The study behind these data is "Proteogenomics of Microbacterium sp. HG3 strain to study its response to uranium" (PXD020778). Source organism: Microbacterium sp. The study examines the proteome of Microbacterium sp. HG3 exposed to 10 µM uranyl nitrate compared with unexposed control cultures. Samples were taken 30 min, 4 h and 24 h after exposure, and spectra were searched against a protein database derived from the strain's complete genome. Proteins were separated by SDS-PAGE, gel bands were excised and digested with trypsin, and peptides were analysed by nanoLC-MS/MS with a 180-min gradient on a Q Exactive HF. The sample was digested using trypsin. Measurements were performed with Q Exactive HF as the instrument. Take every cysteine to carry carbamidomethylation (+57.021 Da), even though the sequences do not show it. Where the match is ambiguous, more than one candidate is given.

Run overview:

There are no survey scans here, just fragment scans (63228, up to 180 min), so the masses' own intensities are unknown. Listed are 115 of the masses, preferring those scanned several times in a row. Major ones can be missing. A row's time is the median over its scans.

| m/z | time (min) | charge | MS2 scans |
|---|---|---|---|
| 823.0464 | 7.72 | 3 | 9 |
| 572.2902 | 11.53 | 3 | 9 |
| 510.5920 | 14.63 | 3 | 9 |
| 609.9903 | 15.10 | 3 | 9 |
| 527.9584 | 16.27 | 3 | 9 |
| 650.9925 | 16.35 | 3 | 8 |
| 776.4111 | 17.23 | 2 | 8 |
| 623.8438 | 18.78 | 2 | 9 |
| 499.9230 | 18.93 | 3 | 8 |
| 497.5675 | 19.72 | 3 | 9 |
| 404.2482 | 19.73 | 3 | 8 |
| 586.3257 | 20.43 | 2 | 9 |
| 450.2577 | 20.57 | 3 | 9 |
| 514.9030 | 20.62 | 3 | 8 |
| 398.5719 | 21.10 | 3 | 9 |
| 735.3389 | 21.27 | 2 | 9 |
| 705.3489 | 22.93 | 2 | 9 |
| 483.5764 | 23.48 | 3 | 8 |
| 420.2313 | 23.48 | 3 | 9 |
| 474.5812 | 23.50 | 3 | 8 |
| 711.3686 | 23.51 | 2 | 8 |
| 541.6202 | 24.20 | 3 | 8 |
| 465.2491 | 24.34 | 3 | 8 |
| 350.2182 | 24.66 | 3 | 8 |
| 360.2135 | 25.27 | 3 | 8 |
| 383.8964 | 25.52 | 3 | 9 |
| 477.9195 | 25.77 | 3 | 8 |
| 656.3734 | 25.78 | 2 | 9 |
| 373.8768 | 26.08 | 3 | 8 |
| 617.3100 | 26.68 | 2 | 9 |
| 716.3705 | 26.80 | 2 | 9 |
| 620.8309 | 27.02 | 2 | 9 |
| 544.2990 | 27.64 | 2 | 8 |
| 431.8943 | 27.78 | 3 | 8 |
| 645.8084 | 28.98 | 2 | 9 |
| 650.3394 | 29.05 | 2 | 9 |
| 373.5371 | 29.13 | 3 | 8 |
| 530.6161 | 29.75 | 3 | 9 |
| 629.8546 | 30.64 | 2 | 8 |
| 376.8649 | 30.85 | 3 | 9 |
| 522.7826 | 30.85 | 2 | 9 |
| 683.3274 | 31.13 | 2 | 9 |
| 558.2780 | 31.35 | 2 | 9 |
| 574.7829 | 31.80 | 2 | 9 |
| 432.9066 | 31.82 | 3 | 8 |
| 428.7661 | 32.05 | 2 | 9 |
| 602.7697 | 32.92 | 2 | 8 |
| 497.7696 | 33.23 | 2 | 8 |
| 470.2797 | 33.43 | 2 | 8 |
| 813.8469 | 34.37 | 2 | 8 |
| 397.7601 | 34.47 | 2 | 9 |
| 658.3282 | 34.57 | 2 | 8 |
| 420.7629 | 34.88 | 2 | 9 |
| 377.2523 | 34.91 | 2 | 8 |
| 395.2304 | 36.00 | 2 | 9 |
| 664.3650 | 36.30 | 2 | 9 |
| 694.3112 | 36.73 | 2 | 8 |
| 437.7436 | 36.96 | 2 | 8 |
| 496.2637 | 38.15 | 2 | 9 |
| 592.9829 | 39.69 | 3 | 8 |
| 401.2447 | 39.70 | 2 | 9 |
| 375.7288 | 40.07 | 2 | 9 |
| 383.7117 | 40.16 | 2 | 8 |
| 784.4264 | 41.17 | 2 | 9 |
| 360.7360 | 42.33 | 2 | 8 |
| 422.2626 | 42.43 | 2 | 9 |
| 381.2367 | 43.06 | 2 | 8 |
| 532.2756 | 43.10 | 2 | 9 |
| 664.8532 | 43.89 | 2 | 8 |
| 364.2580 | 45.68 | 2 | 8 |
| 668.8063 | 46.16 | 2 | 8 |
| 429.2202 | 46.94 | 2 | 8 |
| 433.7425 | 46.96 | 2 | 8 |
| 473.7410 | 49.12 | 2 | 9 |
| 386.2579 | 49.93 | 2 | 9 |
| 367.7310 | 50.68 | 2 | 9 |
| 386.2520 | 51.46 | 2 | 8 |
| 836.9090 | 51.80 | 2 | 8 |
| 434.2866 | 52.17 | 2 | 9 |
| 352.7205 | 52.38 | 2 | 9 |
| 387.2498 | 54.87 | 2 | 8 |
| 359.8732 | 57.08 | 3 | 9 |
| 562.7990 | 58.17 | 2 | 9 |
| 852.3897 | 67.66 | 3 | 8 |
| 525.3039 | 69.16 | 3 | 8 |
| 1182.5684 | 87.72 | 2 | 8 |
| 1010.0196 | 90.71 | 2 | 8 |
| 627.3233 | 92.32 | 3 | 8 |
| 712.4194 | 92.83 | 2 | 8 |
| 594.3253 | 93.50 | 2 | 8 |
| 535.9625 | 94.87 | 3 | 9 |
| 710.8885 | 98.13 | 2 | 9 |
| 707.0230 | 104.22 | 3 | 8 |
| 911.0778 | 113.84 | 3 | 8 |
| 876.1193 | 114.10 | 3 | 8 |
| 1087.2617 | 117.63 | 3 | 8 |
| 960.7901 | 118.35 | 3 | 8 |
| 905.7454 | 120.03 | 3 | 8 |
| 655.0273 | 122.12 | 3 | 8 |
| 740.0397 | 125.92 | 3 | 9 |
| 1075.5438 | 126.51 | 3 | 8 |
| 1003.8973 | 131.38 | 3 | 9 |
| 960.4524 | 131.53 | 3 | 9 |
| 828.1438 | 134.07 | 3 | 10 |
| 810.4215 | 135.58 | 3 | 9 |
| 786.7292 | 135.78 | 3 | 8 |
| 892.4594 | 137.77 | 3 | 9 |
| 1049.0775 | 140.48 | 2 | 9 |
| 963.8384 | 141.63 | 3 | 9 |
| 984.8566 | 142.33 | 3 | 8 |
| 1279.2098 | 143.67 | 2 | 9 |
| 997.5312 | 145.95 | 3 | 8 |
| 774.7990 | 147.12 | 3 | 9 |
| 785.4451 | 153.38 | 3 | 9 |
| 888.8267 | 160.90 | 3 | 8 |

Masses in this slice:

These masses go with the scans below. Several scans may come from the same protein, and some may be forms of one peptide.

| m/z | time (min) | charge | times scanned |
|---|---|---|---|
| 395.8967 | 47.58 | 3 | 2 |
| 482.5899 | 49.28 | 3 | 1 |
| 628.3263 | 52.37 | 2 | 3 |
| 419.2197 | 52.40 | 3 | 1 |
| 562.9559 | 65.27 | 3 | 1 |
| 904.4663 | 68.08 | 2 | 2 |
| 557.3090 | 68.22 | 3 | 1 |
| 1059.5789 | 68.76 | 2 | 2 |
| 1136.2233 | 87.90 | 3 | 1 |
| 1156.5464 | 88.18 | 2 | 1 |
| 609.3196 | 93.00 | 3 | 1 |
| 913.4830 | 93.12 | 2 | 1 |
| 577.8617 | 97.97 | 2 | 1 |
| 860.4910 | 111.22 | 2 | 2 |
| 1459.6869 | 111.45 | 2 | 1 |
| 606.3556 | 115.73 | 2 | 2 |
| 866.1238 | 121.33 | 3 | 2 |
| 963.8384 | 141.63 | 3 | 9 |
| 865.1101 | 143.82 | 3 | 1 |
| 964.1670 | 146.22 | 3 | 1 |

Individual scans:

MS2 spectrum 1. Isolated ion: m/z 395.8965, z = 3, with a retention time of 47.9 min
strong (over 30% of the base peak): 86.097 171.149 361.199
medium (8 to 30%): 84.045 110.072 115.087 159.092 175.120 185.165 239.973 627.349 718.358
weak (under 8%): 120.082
Annotated peaks: 175.120 [y1], 361.199 [y2], 718.358 [y5], 171.149 [a2], 84.045 [E-H2O immonium], 86.097 [L/I immonium], 159.092 [W immonium]
Proposed sequence: VVLRDIEWR
Match confidence: fairly high
Source protein: ABC-F family ATP-binding cassette domain-containing protein (PWF71_05240, A0AAJ5VD99, Microbacterium maritypicum)

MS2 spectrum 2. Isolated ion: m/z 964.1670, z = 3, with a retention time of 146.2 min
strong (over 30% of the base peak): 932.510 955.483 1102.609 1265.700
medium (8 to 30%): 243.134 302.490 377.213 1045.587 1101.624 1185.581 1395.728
Annotated peaks: 377.213 [y3], 932.510 [y8], 1045.587 [y9], 1102.609 [y10], 955.483 [b8], 243.134 [internal LE]
Proposed sequence: DIDRDNILSAAQALEYGIVDQ[Deamidated]VLTTR
Match confidence: low

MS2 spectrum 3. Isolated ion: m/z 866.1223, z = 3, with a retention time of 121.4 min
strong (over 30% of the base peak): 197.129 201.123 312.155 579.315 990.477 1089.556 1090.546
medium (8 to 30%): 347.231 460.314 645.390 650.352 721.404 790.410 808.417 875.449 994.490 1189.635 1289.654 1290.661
Annotated peaks: 347.231 [y3], 460.314 [y4], 645.390 [y6], 875.449 [y8], 990.477 [y9], 1089.556 [y10], 1289.654 [y12], 201.123 [b2], 1189.635 [y23-H2O++], 197.129 [internal VP], 312.155 [internal PVD], 579.315 [internal PVDPAV], 1290.661 [y12 isotope]
Proposed sequence: TVPVDPAVAASWLTVVDDDGQLSIK
Match confidence: fairly high

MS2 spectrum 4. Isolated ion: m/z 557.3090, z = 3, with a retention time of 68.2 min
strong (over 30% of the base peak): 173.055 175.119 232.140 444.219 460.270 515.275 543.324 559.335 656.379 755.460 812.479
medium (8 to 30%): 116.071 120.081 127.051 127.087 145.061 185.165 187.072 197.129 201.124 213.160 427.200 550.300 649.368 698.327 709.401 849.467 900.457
Annotated peaks: nothing assigned
Proposed sequence: none found

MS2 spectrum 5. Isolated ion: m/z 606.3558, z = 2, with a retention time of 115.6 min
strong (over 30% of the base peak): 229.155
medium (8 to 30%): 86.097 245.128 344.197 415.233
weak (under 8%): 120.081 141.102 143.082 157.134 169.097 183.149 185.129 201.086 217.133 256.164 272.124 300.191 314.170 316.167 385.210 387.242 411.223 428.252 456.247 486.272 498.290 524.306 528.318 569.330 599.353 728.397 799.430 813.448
Annotated peaks: 229.155 [y2], 300.191 [y3], 185.129 [b2], 256.164 [b3], 385.210 [b4], 498.290 [b5], 569.330 [b6], 813.448 [b8], 157.134 [a2], 141.102 [internal AP-CO], 143.082 [internal AA], 169.097 [internal AP], 201.086 [internal AE], 217.133 [internal PF-CO], 245.128 [internal PF], 272.124 [internal AAE], 314.170 [internal AEL], 316.167 [internal APF], 344.197 [internal PFV], 411.223 [internal ELAP], 415.233 [internal APFV], 86.097 [L/I immonium], 120.081 [F immonium]
Proposed sequence: LAAELAPFVAPI
Match confidence: high

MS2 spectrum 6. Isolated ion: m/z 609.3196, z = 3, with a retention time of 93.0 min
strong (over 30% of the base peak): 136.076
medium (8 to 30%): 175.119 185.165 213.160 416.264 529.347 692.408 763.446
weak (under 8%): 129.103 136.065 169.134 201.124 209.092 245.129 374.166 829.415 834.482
Annotated peaks: 175.119 [y1], 416.264 [y3], 529.347 [y4], 692.408 [y5], 763.446 [y6], 834.482 [y7], 213.160 [b2], 829.415 [b8], 185.165 [a2], 245.129 [internal PF], 136.076 [Y immonium]
Proposed sequence: IVEPFEGGYAAYILQR
Match confidence: fairly high
Could also be: LVEPFEGGYAAYILQR (very low)
Source protein: ABC-F family ATP-binding cassette domain-containing protein (PWF71_05240, A0AAJ5VD99, Microbacterium maritypicum)

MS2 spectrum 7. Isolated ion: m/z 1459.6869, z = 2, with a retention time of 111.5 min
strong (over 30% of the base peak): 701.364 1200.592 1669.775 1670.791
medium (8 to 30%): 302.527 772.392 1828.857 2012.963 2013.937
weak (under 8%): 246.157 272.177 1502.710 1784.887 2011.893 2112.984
Annotated peaks: 246.157 [y2], 701.364 [y7], 772.392 [y8], 1200.592 [y12], 1669.775 [y16], 272.177 [a2], 1670.791 [y16 isotope]
Proposed sequence: WIETEFVNDIPAWDGELEAPAASEAR with an M+2 precursor
Match confidence: very low
Could also be: WIETEFVN[Deamidated]DIPAWDGELEAPAASEAR with an M+1 precursor (very low)

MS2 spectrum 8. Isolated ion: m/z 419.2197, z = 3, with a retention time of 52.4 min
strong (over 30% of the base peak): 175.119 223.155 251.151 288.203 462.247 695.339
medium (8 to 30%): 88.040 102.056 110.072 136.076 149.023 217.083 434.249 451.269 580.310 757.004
Annotated peaks: 175.119 [y1], 288.203 [y2], 451.269 [y3], 580.310 [y4], 695.339 [y5], 251.151 [b2], 462.247 [b5], 223.155 [a2], 434.249 [a5], 88.040 [D immonium], 102.056 [E immonium], 110.072 [H immonium], 136.076 [Y immonium]
Proposed sequence: HLPGGVDEYLR
Match confidence: high
Source protein: ABC-F family ATP-binding cassette domain-containing protein (PWF71_05240, A0AAJ5VD99, Microbacterium maritypicum)

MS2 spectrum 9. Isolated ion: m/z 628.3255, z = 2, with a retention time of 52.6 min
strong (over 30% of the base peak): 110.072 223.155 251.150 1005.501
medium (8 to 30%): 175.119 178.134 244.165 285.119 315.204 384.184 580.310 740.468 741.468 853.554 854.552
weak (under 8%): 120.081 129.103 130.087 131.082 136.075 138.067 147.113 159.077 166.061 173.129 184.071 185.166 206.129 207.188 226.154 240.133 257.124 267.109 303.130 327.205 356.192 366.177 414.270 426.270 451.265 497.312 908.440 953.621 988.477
The same neutral mass as scan 8, at another charge and at about the same time. Recurring here: that scan's b2, y1, y3 and y4.
Annotated peaks: 175.119 [y1], 451.265 [y3], 580.310 [y4], 908.440 [y8], 1005.501 [y9], 251.150 [b2], 988.477 [y9-NH3], 223.155 [a2], 110.072 [H immonium], 136.075 [Y immonium]
Proposed sequence: HLPGGVDEYLR
Match confidence: high
Source protein: ABC-F family ATP-binding cassette domain-containing protein (PWF71_05240, A0AAJ5VD99, Microbacterium maritypicum)
Likely also present: GSGTVIGGVIVAPK (2+), giving 147.113 [y1], 244.165 [y2], 303.130 [b4], 315.204 [y3], 414.270 [y4], 740.468 [y8], 853.554 [y9]

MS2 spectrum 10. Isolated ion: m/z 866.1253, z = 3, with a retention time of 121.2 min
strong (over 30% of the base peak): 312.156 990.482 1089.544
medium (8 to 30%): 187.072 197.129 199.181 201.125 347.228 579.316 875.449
Same precursor as scan 3 and at about the same time. Shared peaks include scan 3's b2, y3, y8, y9 and y10.
Annotated peaks: 347.228 [y3], 875.449 [y8], 990.482 [y9], 1089.544 [y10], 201.125 [b2], 197.129 [internal VP], 312.156 [internal PVD], 579.316 [internal PVDPAV]
Proposed sequence: TVPVDPAVAASWLTVVDDDGQLSIK
Match confidence: low

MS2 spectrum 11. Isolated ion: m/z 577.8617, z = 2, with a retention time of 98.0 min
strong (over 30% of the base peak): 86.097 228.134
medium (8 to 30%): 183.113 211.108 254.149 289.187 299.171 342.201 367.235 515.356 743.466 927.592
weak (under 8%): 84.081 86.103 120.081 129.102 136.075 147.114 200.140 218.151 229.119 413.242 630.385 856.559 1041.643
Annotated peaks: 147.114 [y1], 218.151 [y2], 289.187 [y3], 515.356 [y5], 630.385 [y6], 743.466 [y7], 856.559 [y8], 927.592 [y9], 1041.643 [y10], 228.134 [b2], 299.171 [b3], 129.102 [y1-H2O], 211.108 [b2-NH3], 200.140 [a2], 229.119 [internal LD], 342.201 [internal ILD], 413.242 [internal AILD], 84.081 [K-NH3 immonium], 86.097 [L/I immonium]
Proposed sequence: LNAILDLLAAK
Match confidence: high
Source protein: DeoR/GlpR family DNA-binding transcription regulator (PWF71_00610, A0AAJ5VBH1, Microbacterium maritypicum)

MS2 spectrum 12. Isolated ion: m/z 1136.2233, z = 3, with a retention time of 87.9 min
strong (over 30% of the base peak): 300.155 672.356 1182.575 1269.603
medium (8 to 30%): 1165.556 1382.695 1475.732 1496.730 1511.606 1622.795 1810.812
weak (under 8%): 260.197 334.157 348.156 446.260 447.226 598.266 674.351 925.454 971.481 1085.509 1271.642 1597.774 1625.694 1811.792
Annotated peaks: 260.197 [y2], 446.260 [y4], 672.356 [y6], 971.481 [y10], 1085.509 [y11], 1182.575 [y12], 1269.603 [y13], 1382.695 [y14], 1496.730 [y15], 1597.774 [y16], 300.155 [b3], 447.226 [b4], 674.351 [b6], 925.454 [b9], 1475.732 [b14], 1622.795 [b15], 1165.556 [y12-NH3], 334.157 [internal FW]
Proposed sequence: DLAFNLGGHVNHSIFWTNLSPNGGGQPEGELK with an M+1 precursor
Match confidence: fairly high
Source protein: Superoxide dismutase (NMQ05_07460, A0ACD4B9N3, Microbacterium maritypicum)

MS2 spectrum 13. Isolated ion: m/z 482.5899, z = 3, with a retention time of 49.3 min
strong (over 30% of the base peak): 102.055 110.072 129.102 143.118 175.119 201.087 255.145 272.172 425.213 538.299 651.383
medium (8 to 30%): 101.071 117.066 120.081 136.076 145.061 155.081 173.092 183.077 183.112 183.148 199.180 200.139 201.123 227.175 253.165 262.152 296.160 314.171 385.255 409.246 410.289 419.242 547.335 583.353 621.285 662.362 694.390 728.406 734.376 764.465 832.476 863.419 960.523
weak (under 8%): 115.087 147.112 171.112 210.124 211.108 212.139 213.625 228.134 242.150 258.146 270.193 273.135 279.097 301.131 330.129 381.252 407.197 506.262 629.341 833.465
Annotated peaks: 175.119 [y1], 272.172 [y2], 385.255 [y3], 583.353 [y5], 407.197 [b3], 506.262 [b4], 621.285 [b5], 734.376 [b6], 863.419 [b7], 255.145 [y2-NH3], 694.390 [y6-H2O], 330.129 [internal DVD], 409.246 [internal TPLP], 102.055 [E immonium], 136.076 [Y immonium]
Proposed sequence: KYDVDLETPLPR
Match confidence: fairly high
Likely also present: EAILLYSR (2+), giving 201.087 [b2], 262.152 [y2], 314.171 [b3], 425.213 [y3], 538.299 [y4], 651.383 [y5], 764.465 [y6]

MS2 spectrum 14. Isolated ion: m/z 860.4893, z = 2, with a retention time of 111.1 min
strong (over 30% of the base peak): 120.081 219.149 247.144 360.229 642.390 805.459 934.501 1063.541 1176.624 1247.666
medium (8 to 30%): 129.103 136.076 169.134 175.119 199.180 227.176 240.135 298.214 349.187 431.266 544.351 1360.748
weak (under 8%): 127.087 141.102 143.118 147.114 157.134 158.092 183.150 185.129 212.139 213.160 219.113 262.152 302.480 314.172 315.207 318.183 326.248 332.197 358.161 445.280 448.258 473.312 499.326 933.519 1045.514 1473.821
Annotated peaks: 175.119 [y1], 262.152 [y2], 642.390 [y6], 805.459 [y7], 934.501 [y8], 1063.541 [y9], 1176.624 [y10], 1247.666 [y11], 1360.748 [y12], 1473.821 [y13], 247.144 [b2], 360.229 [b3], 473.312 [b4], 544.351 [b5], 158.092 [y1-NH3], 219.149 [a2], 157.134 [internal LA-CO], 185.129 [internal LA], 199.180 [internal LL-CO], 213.160 [internal VL], 227.176 [internal LL], 298.214 [internal LLA], 314.172 [internal ALE], 120.081 [F immonium], 136.076 [Y immonium]
Proposed sequence: FVLLALEEYPVLASR
Match confidence: high

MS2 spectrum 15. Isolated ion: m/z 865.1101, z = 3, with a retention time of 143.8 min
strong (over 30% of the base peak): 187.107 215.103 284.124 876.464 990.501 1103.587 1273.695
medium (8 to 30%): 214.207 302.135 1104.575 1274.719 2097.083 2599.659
Annotated peaks: 876.464 [y8], 990.501 [y9], 1103.587 [y10], 1273.695 [y12], 215.103 [b2], 302.135 [b3], 284.124 [b3-H2O], 187.107 [a2]
Proposed sequence: DVSLASFDDSVIAGLINPSITAMTR
Match confidence: fairly high

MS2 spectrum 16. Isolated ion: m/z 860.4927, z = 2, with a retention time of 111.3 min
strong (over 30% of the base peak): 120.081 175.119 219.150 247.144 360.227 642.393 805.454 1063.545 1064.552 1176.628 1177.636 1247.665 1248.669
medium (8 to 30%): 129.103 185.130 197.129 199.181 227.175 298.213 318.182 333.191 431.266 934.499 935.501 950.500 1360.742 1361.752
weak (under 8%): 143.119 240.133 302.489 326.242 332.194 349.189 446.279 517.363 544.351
Same precursor as scan 14 and at about the same time. The peaks in common include scan 14's y1, y6, y7, y8, y9, y10, y11 and y12.
Annotated peaks: 175.119 [y1], 333.191 [y3], 446.279 [y4], 642.393 [y6], 805.454 [y7], 934.499 [y8], 1063.545 [y9], 1176.628 [y10], 1247.665 [y11], 1360.742 [y12], 247.144 [b2], 360.227 [b3], 544.351 [b5], 219.150 [a2], 185.130 [internal LA], 197.129 [internal PV], 199.181 [internal LL-CO], 227.175 [internal LL], 298.213 [internal LLA], 326.242 [internal VLL], 120.081 [F immonium], 935.501 [y8 isotope], 1064.552 [y9 isotope]
Proposed sequence: FVLLALEEYPVLASR
Match confidence: fairly high

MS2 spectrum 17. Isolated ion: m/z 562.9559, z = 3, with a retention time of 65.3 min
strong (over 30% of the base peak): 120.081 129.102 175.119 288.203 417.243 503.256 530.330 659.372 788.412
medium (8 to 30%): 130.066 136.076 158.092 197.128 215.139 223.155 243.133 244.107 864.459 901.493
Annotated peaks: 175.119 [y1], 288.203 [y2], 417.243 [y3], 530.330 [y4], 659.372 [y5], 788.412 [y6], 901.493 [y7], 158.092 [y1-NH3], 215.139 [internal EI-CO], 243.133 [internal EI]
Proposed sequence: ISEQQAEIEELELR
Match confidence: high
Source protein: ABC-F family ATP-binding cassette domain-containing protein (PWF71_05240, A0AAJ5VD99, Microbacterium maritypicum)

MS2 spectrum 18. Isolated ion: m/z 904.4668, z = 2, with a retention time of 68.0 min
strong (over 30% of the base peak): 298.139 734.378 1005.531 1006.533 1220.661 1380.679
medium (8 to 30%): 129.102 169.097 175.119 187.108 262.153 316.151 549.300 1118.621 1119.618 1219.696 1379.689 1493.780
Annotated peaks: 175.119 [y1], 262.153 [y2], 549.300 [y5], 734.378 [y7], 1005.531 [y10], 1118.621 [y11], 1379.689 [y13], 187.108 [b2], 316.151 [b3], 169.097 [b2-H2O], 298.139 [b3-H2O], 1119.618 [y11 isotope]
Proposed sequence: VSELCTLTGLGQSTVSR
Match confidence: high
Source protein: IclR family transcriptional regulator (F6W70_14975, A0AAD3X1U8, Microbacterium maritypicum)

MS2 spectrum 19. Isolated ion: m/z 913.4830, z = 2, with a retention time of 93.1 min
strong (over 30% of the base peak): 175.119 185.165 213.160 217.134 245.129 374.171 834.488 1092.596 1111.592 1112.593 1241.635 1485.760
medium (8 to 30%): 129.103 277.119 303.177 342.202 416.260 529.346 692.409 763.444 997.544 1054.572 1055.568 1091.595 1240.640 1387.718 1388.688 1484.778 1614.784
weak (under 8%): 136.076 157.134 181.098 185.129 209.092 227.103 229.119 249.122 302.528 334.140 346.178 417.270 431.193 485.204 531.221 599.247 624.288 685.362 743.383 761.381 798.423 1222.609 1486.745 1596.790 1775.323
Same neutral mass as scan 6, in a different charge state and at about the same time. The peaks in common include scan 6's b2, y1, y3, y4, y5, y6 and y7.
Annotated peaks: 175.119 [y1], 303.177 [y2], 416.260 [y3], 529.346 [y4], 692.409 [y5], 763.444 [y6], 834.488 [y7], 997.544 [y8], 1054.572 [y9], 1111.592 [y10], 1240.640 [y11], 1387.718 [y12], 1484.778 [y13], 213.160 [b2], 342.202 [b3], 1222.609 [y11-H2O], 1596.790 [y14-NH3], 185.165 [a2], 209.092 [internal EP-H2O], 217.134 [internal PF-CO], 227.103 [internal EP], 229.119 [internal VE], 245.129 [internal PF], 249.122 [internal FE-CO], 277.119 [internal FE], 334.140 [internal FEG], 374.171 [internal EPF], 431.193 [internal PFEG], 136.076 [Y immonium], 1112.593 [y10 isotope]
Proposed sequence: IVEPFEGGYAAYILQR
Match confidence: medium
Could also be: LVEPFEGGYAAYILQR (very low)
Source protein: ABC-F family ATP-binding cassette domain-containing protein (PWF71_05240, A0AAJ5VD99, Microbacterium maritypicum)

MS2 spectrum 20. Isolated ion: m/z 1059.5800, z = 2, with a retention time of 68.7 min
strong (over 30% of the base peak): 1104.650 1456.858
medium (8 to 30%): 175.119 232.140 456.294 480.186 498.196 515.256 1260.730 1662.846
Annotated peaks: 175.119 [y1], 456.294 [y4], 1104.650 [y10], 1260.730 [y12], 1456.858 [y14], 1662.846 [b18], 498.196 [b7-NH3]
Proposed sequence: SNAGGGAFPVGVPVTHTIPALR
Match confidence: low

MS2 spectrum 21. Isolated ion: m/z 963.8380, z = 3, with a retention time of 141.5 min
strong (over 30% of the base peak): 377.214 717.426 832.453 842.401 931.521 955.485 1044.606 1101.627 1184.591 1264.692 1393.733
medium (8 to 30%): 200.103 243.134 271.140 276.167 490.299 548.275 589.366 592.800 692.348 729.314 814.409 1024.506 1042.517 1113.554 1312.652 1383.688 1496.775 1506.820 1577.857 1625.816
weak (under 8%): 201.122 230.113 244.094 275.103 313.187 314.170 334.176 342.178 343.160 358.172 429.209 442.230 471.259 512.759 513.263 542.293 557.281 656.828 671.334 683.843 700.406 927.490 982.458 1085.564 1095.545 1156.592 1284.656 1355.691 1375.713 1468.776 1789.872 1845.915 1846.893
Annotated peaks: 276.167 [y2], 377.214 [y3], 490.299 [y4], 589.366 [y5], 717.426 [y6], 832.453 [y7], 931.521 [y8], 1044.606 [y9], 1101.627 [y10], 1264.692 [y11], 1393.733 [y12], 1506.820 [y13], 1577.857 [y14], 729.314 [b6], 842.401 [b7], 955.485 [b8], 1042.517 [b9], 1113.554 [b10], 557.281 [b10++], 1184.591 [b11], 592.800 [b11++], 1312.652 [b12], 656.828 [b12++], 1383.688 [b13], 692.348 [b13++], 1496.775 [b14], 1625.816 [b15], 1845.915 [b17], 700.406 [y6-NH3], 1375.713 [y12-H2O], 1024.506 [b9-H2O], 512.759 [b9-H2O++], 1095.545 [b10-H2O], 548.275 [b10-H2O++], 201.122 [a2], 814.409 [a7], 927.490 [a8], 1085.564 [a10], 1156.592 [a11], 1284.656 [a12], 1355.691 [a13], 1468.776 [a14], 200.103 [internal AQ], 230.113 [internal SAA], 243.134 [internal LE], 244.094 [internal DQ], 271.140 [internal AAQ], 313.187 [internal QAL], 314.170 [internal ALE], 334.176 [internal YGI], 342.178 [internal AAQA], 343.160 [internal DNI], 358.172 [internal SAAQ], 442.230 [internal QALE], 513.263 [b9-H2O++ isotope]
Proposed sequence: DIDRDNILSAAQALEYGIVDQVLTTR
Match confidence: high

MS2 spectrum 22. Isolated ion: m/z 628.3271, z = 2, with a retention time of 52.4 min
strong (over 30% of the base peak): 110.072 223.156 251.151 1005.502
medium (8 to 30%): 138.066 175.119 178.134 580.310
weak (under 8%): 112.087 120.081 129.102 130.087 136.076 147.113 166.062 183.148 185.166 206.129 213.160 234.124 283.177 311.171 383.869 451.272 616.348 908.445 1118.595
Same neutral mass as scan 8, in a different charge state and at about the same time. Shared peaks include that scan's b2, y1, y3 and y4.
Annotated peaks: 175.119 [y1], 451.272 [y3], 580.310 [y4], 908.445 [y8], 1005.502 [y9], 1118.595 [y10], 251.151 [b2], 223.156 [a2], 311.171 [internal PGGV], 110.072 [H immonium], 112.087 [R-NH3 immonium], 136.076 [Y immonium]
Proposed sequence: HLPGGVDEYLR
Match confidence: high
Source protein: ABC-F family ATP-binding cassette domain-containing protein (PWF71_05240, A0AAJ5VD99, Microbacterium maritypicum)

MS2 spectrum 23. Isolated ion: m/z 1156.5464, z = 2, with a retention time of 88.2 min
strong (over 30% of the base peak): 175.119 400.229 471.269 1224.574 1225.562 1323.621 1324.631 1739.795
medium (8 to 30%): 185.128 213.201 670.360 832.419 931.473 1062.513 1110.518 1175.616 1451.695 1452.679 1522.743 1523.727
Annotated peaks: 175.119 [y1], 400.229 [y3], 471.269 [y4], 1110.518 [y9], 1225.562 [y10], 1324.631 [y11], 1452.679 [y12], 1523.727 [y13], 1739.795 [y15], 185.128 [b2]
Proposed sequence: ALLSGMTDAQVDEYFAQ[Deamidated]APQR
Match confidence: very low
Could also be: ALLSGMTDAQ[Deamidated]VDEYFAQAPQR (very low)
Source protein: IclR family transcriptional regulator (F6W70_14975, A0AAD3X1U8, Microbacterium maritypicum), if the peptide is right

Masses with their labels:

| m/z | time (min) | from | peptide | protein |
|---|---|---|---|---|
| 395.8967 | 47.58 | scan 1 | VVLRDIEWR | ABC-F family ATP-binding cassette domain-containing protein (A0AAJ5VD99) |
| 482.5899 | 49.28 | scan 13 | KYDVDLETPLPR | - |
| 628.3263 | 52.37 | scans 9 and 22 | HLPGGVDEYLR | ABC-F family ATP-binding cassette domain-containing protein (A0AAJ5VD99) |
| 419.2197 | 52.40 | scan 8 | HLPGGVDEYLR | ABC-F family ATP-binding cassette domain-containing protein (A0AAJ5VD99) |
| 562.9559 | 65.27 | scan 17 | ISEQQAEIEELELR | ABC-F family ATP-binding cassette domain-containing protein (A0AAJ5VD99) |
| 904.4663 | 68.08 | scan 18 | VSELCTLTGLGQSTVSR | IclR family transcriptional regulator (A0AAD3X1U8) |
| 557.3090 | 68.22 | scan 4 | not assigned | - |
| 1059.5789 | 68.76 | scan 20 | SNAGGGAFPVGVPVTHTIPALR (uncertain) | - |
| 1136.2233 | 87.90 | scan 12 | DLAFNLGGHVNHSIFWTNLSPNGGGQPEGELK with an M+1 precursor | Superoxide dismutase (A0ACD4B9N3) |
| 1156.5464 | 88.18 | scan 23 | ALLSGMTDAQVDEYFAQ[Deamidated]APQR (only a guess) | IclR family transcriptional regulator (A0AAD3X1U8), if the peptide is right |
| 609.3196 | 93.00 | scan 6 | IVEPFEGGYAAYILQR | ABC-F family ATP-binding cassette domain-containing protein (A0AAJ5VD99) |
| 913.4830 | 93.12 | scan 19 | IVEPFEGGYAAYILQR (I or L uncertain) | ABC-F family ATP-binding cassette domain-containing protein (A0AAJ5VD99) |
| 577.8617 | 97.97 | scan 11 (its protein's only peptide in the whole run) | LNAILDLLAAK | DeoR/GlpR family DNA-binding transcription regulator (A0AAJ5VBH1) (rests on one peptide) |
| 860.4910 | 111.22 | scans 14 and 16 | FVLLALEEYPVLASR | - |
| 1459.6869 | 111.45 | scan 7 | WIETEFVNDIPAWDGELEAPAASEAR with an M+2 precursor (only a guess) | - |
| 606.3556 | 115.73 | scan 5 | LAAELAPFVAPI | - |
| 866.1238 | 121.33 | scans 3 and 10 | TVPVDPAVAASWLTVVDDDGQLSIK | - |
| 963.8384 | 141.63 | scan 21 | DIDRDNILSAAQALEYGIVDQVLTTR | - |
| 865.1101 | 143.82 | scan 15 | DVSLASFDDSVIAGLINPSITAMTR | - |
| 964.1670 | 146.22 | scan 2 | DIDRDNILSAAQALEYGIVDQ[Deamidated]VLTTR (uncertain) | - |

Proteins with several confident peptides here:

- Scans 1, 6, 8, 9, 17, 19 and 22: 4 peptides of ABC-F family ATP-binding cassette domain-containing protein (PWF71_05240, A0AAJ5VD99, Microbacterium maritypicum). These scans cover residues 200-215, 305-313, 495-505 and 585-598 of its 607 residues.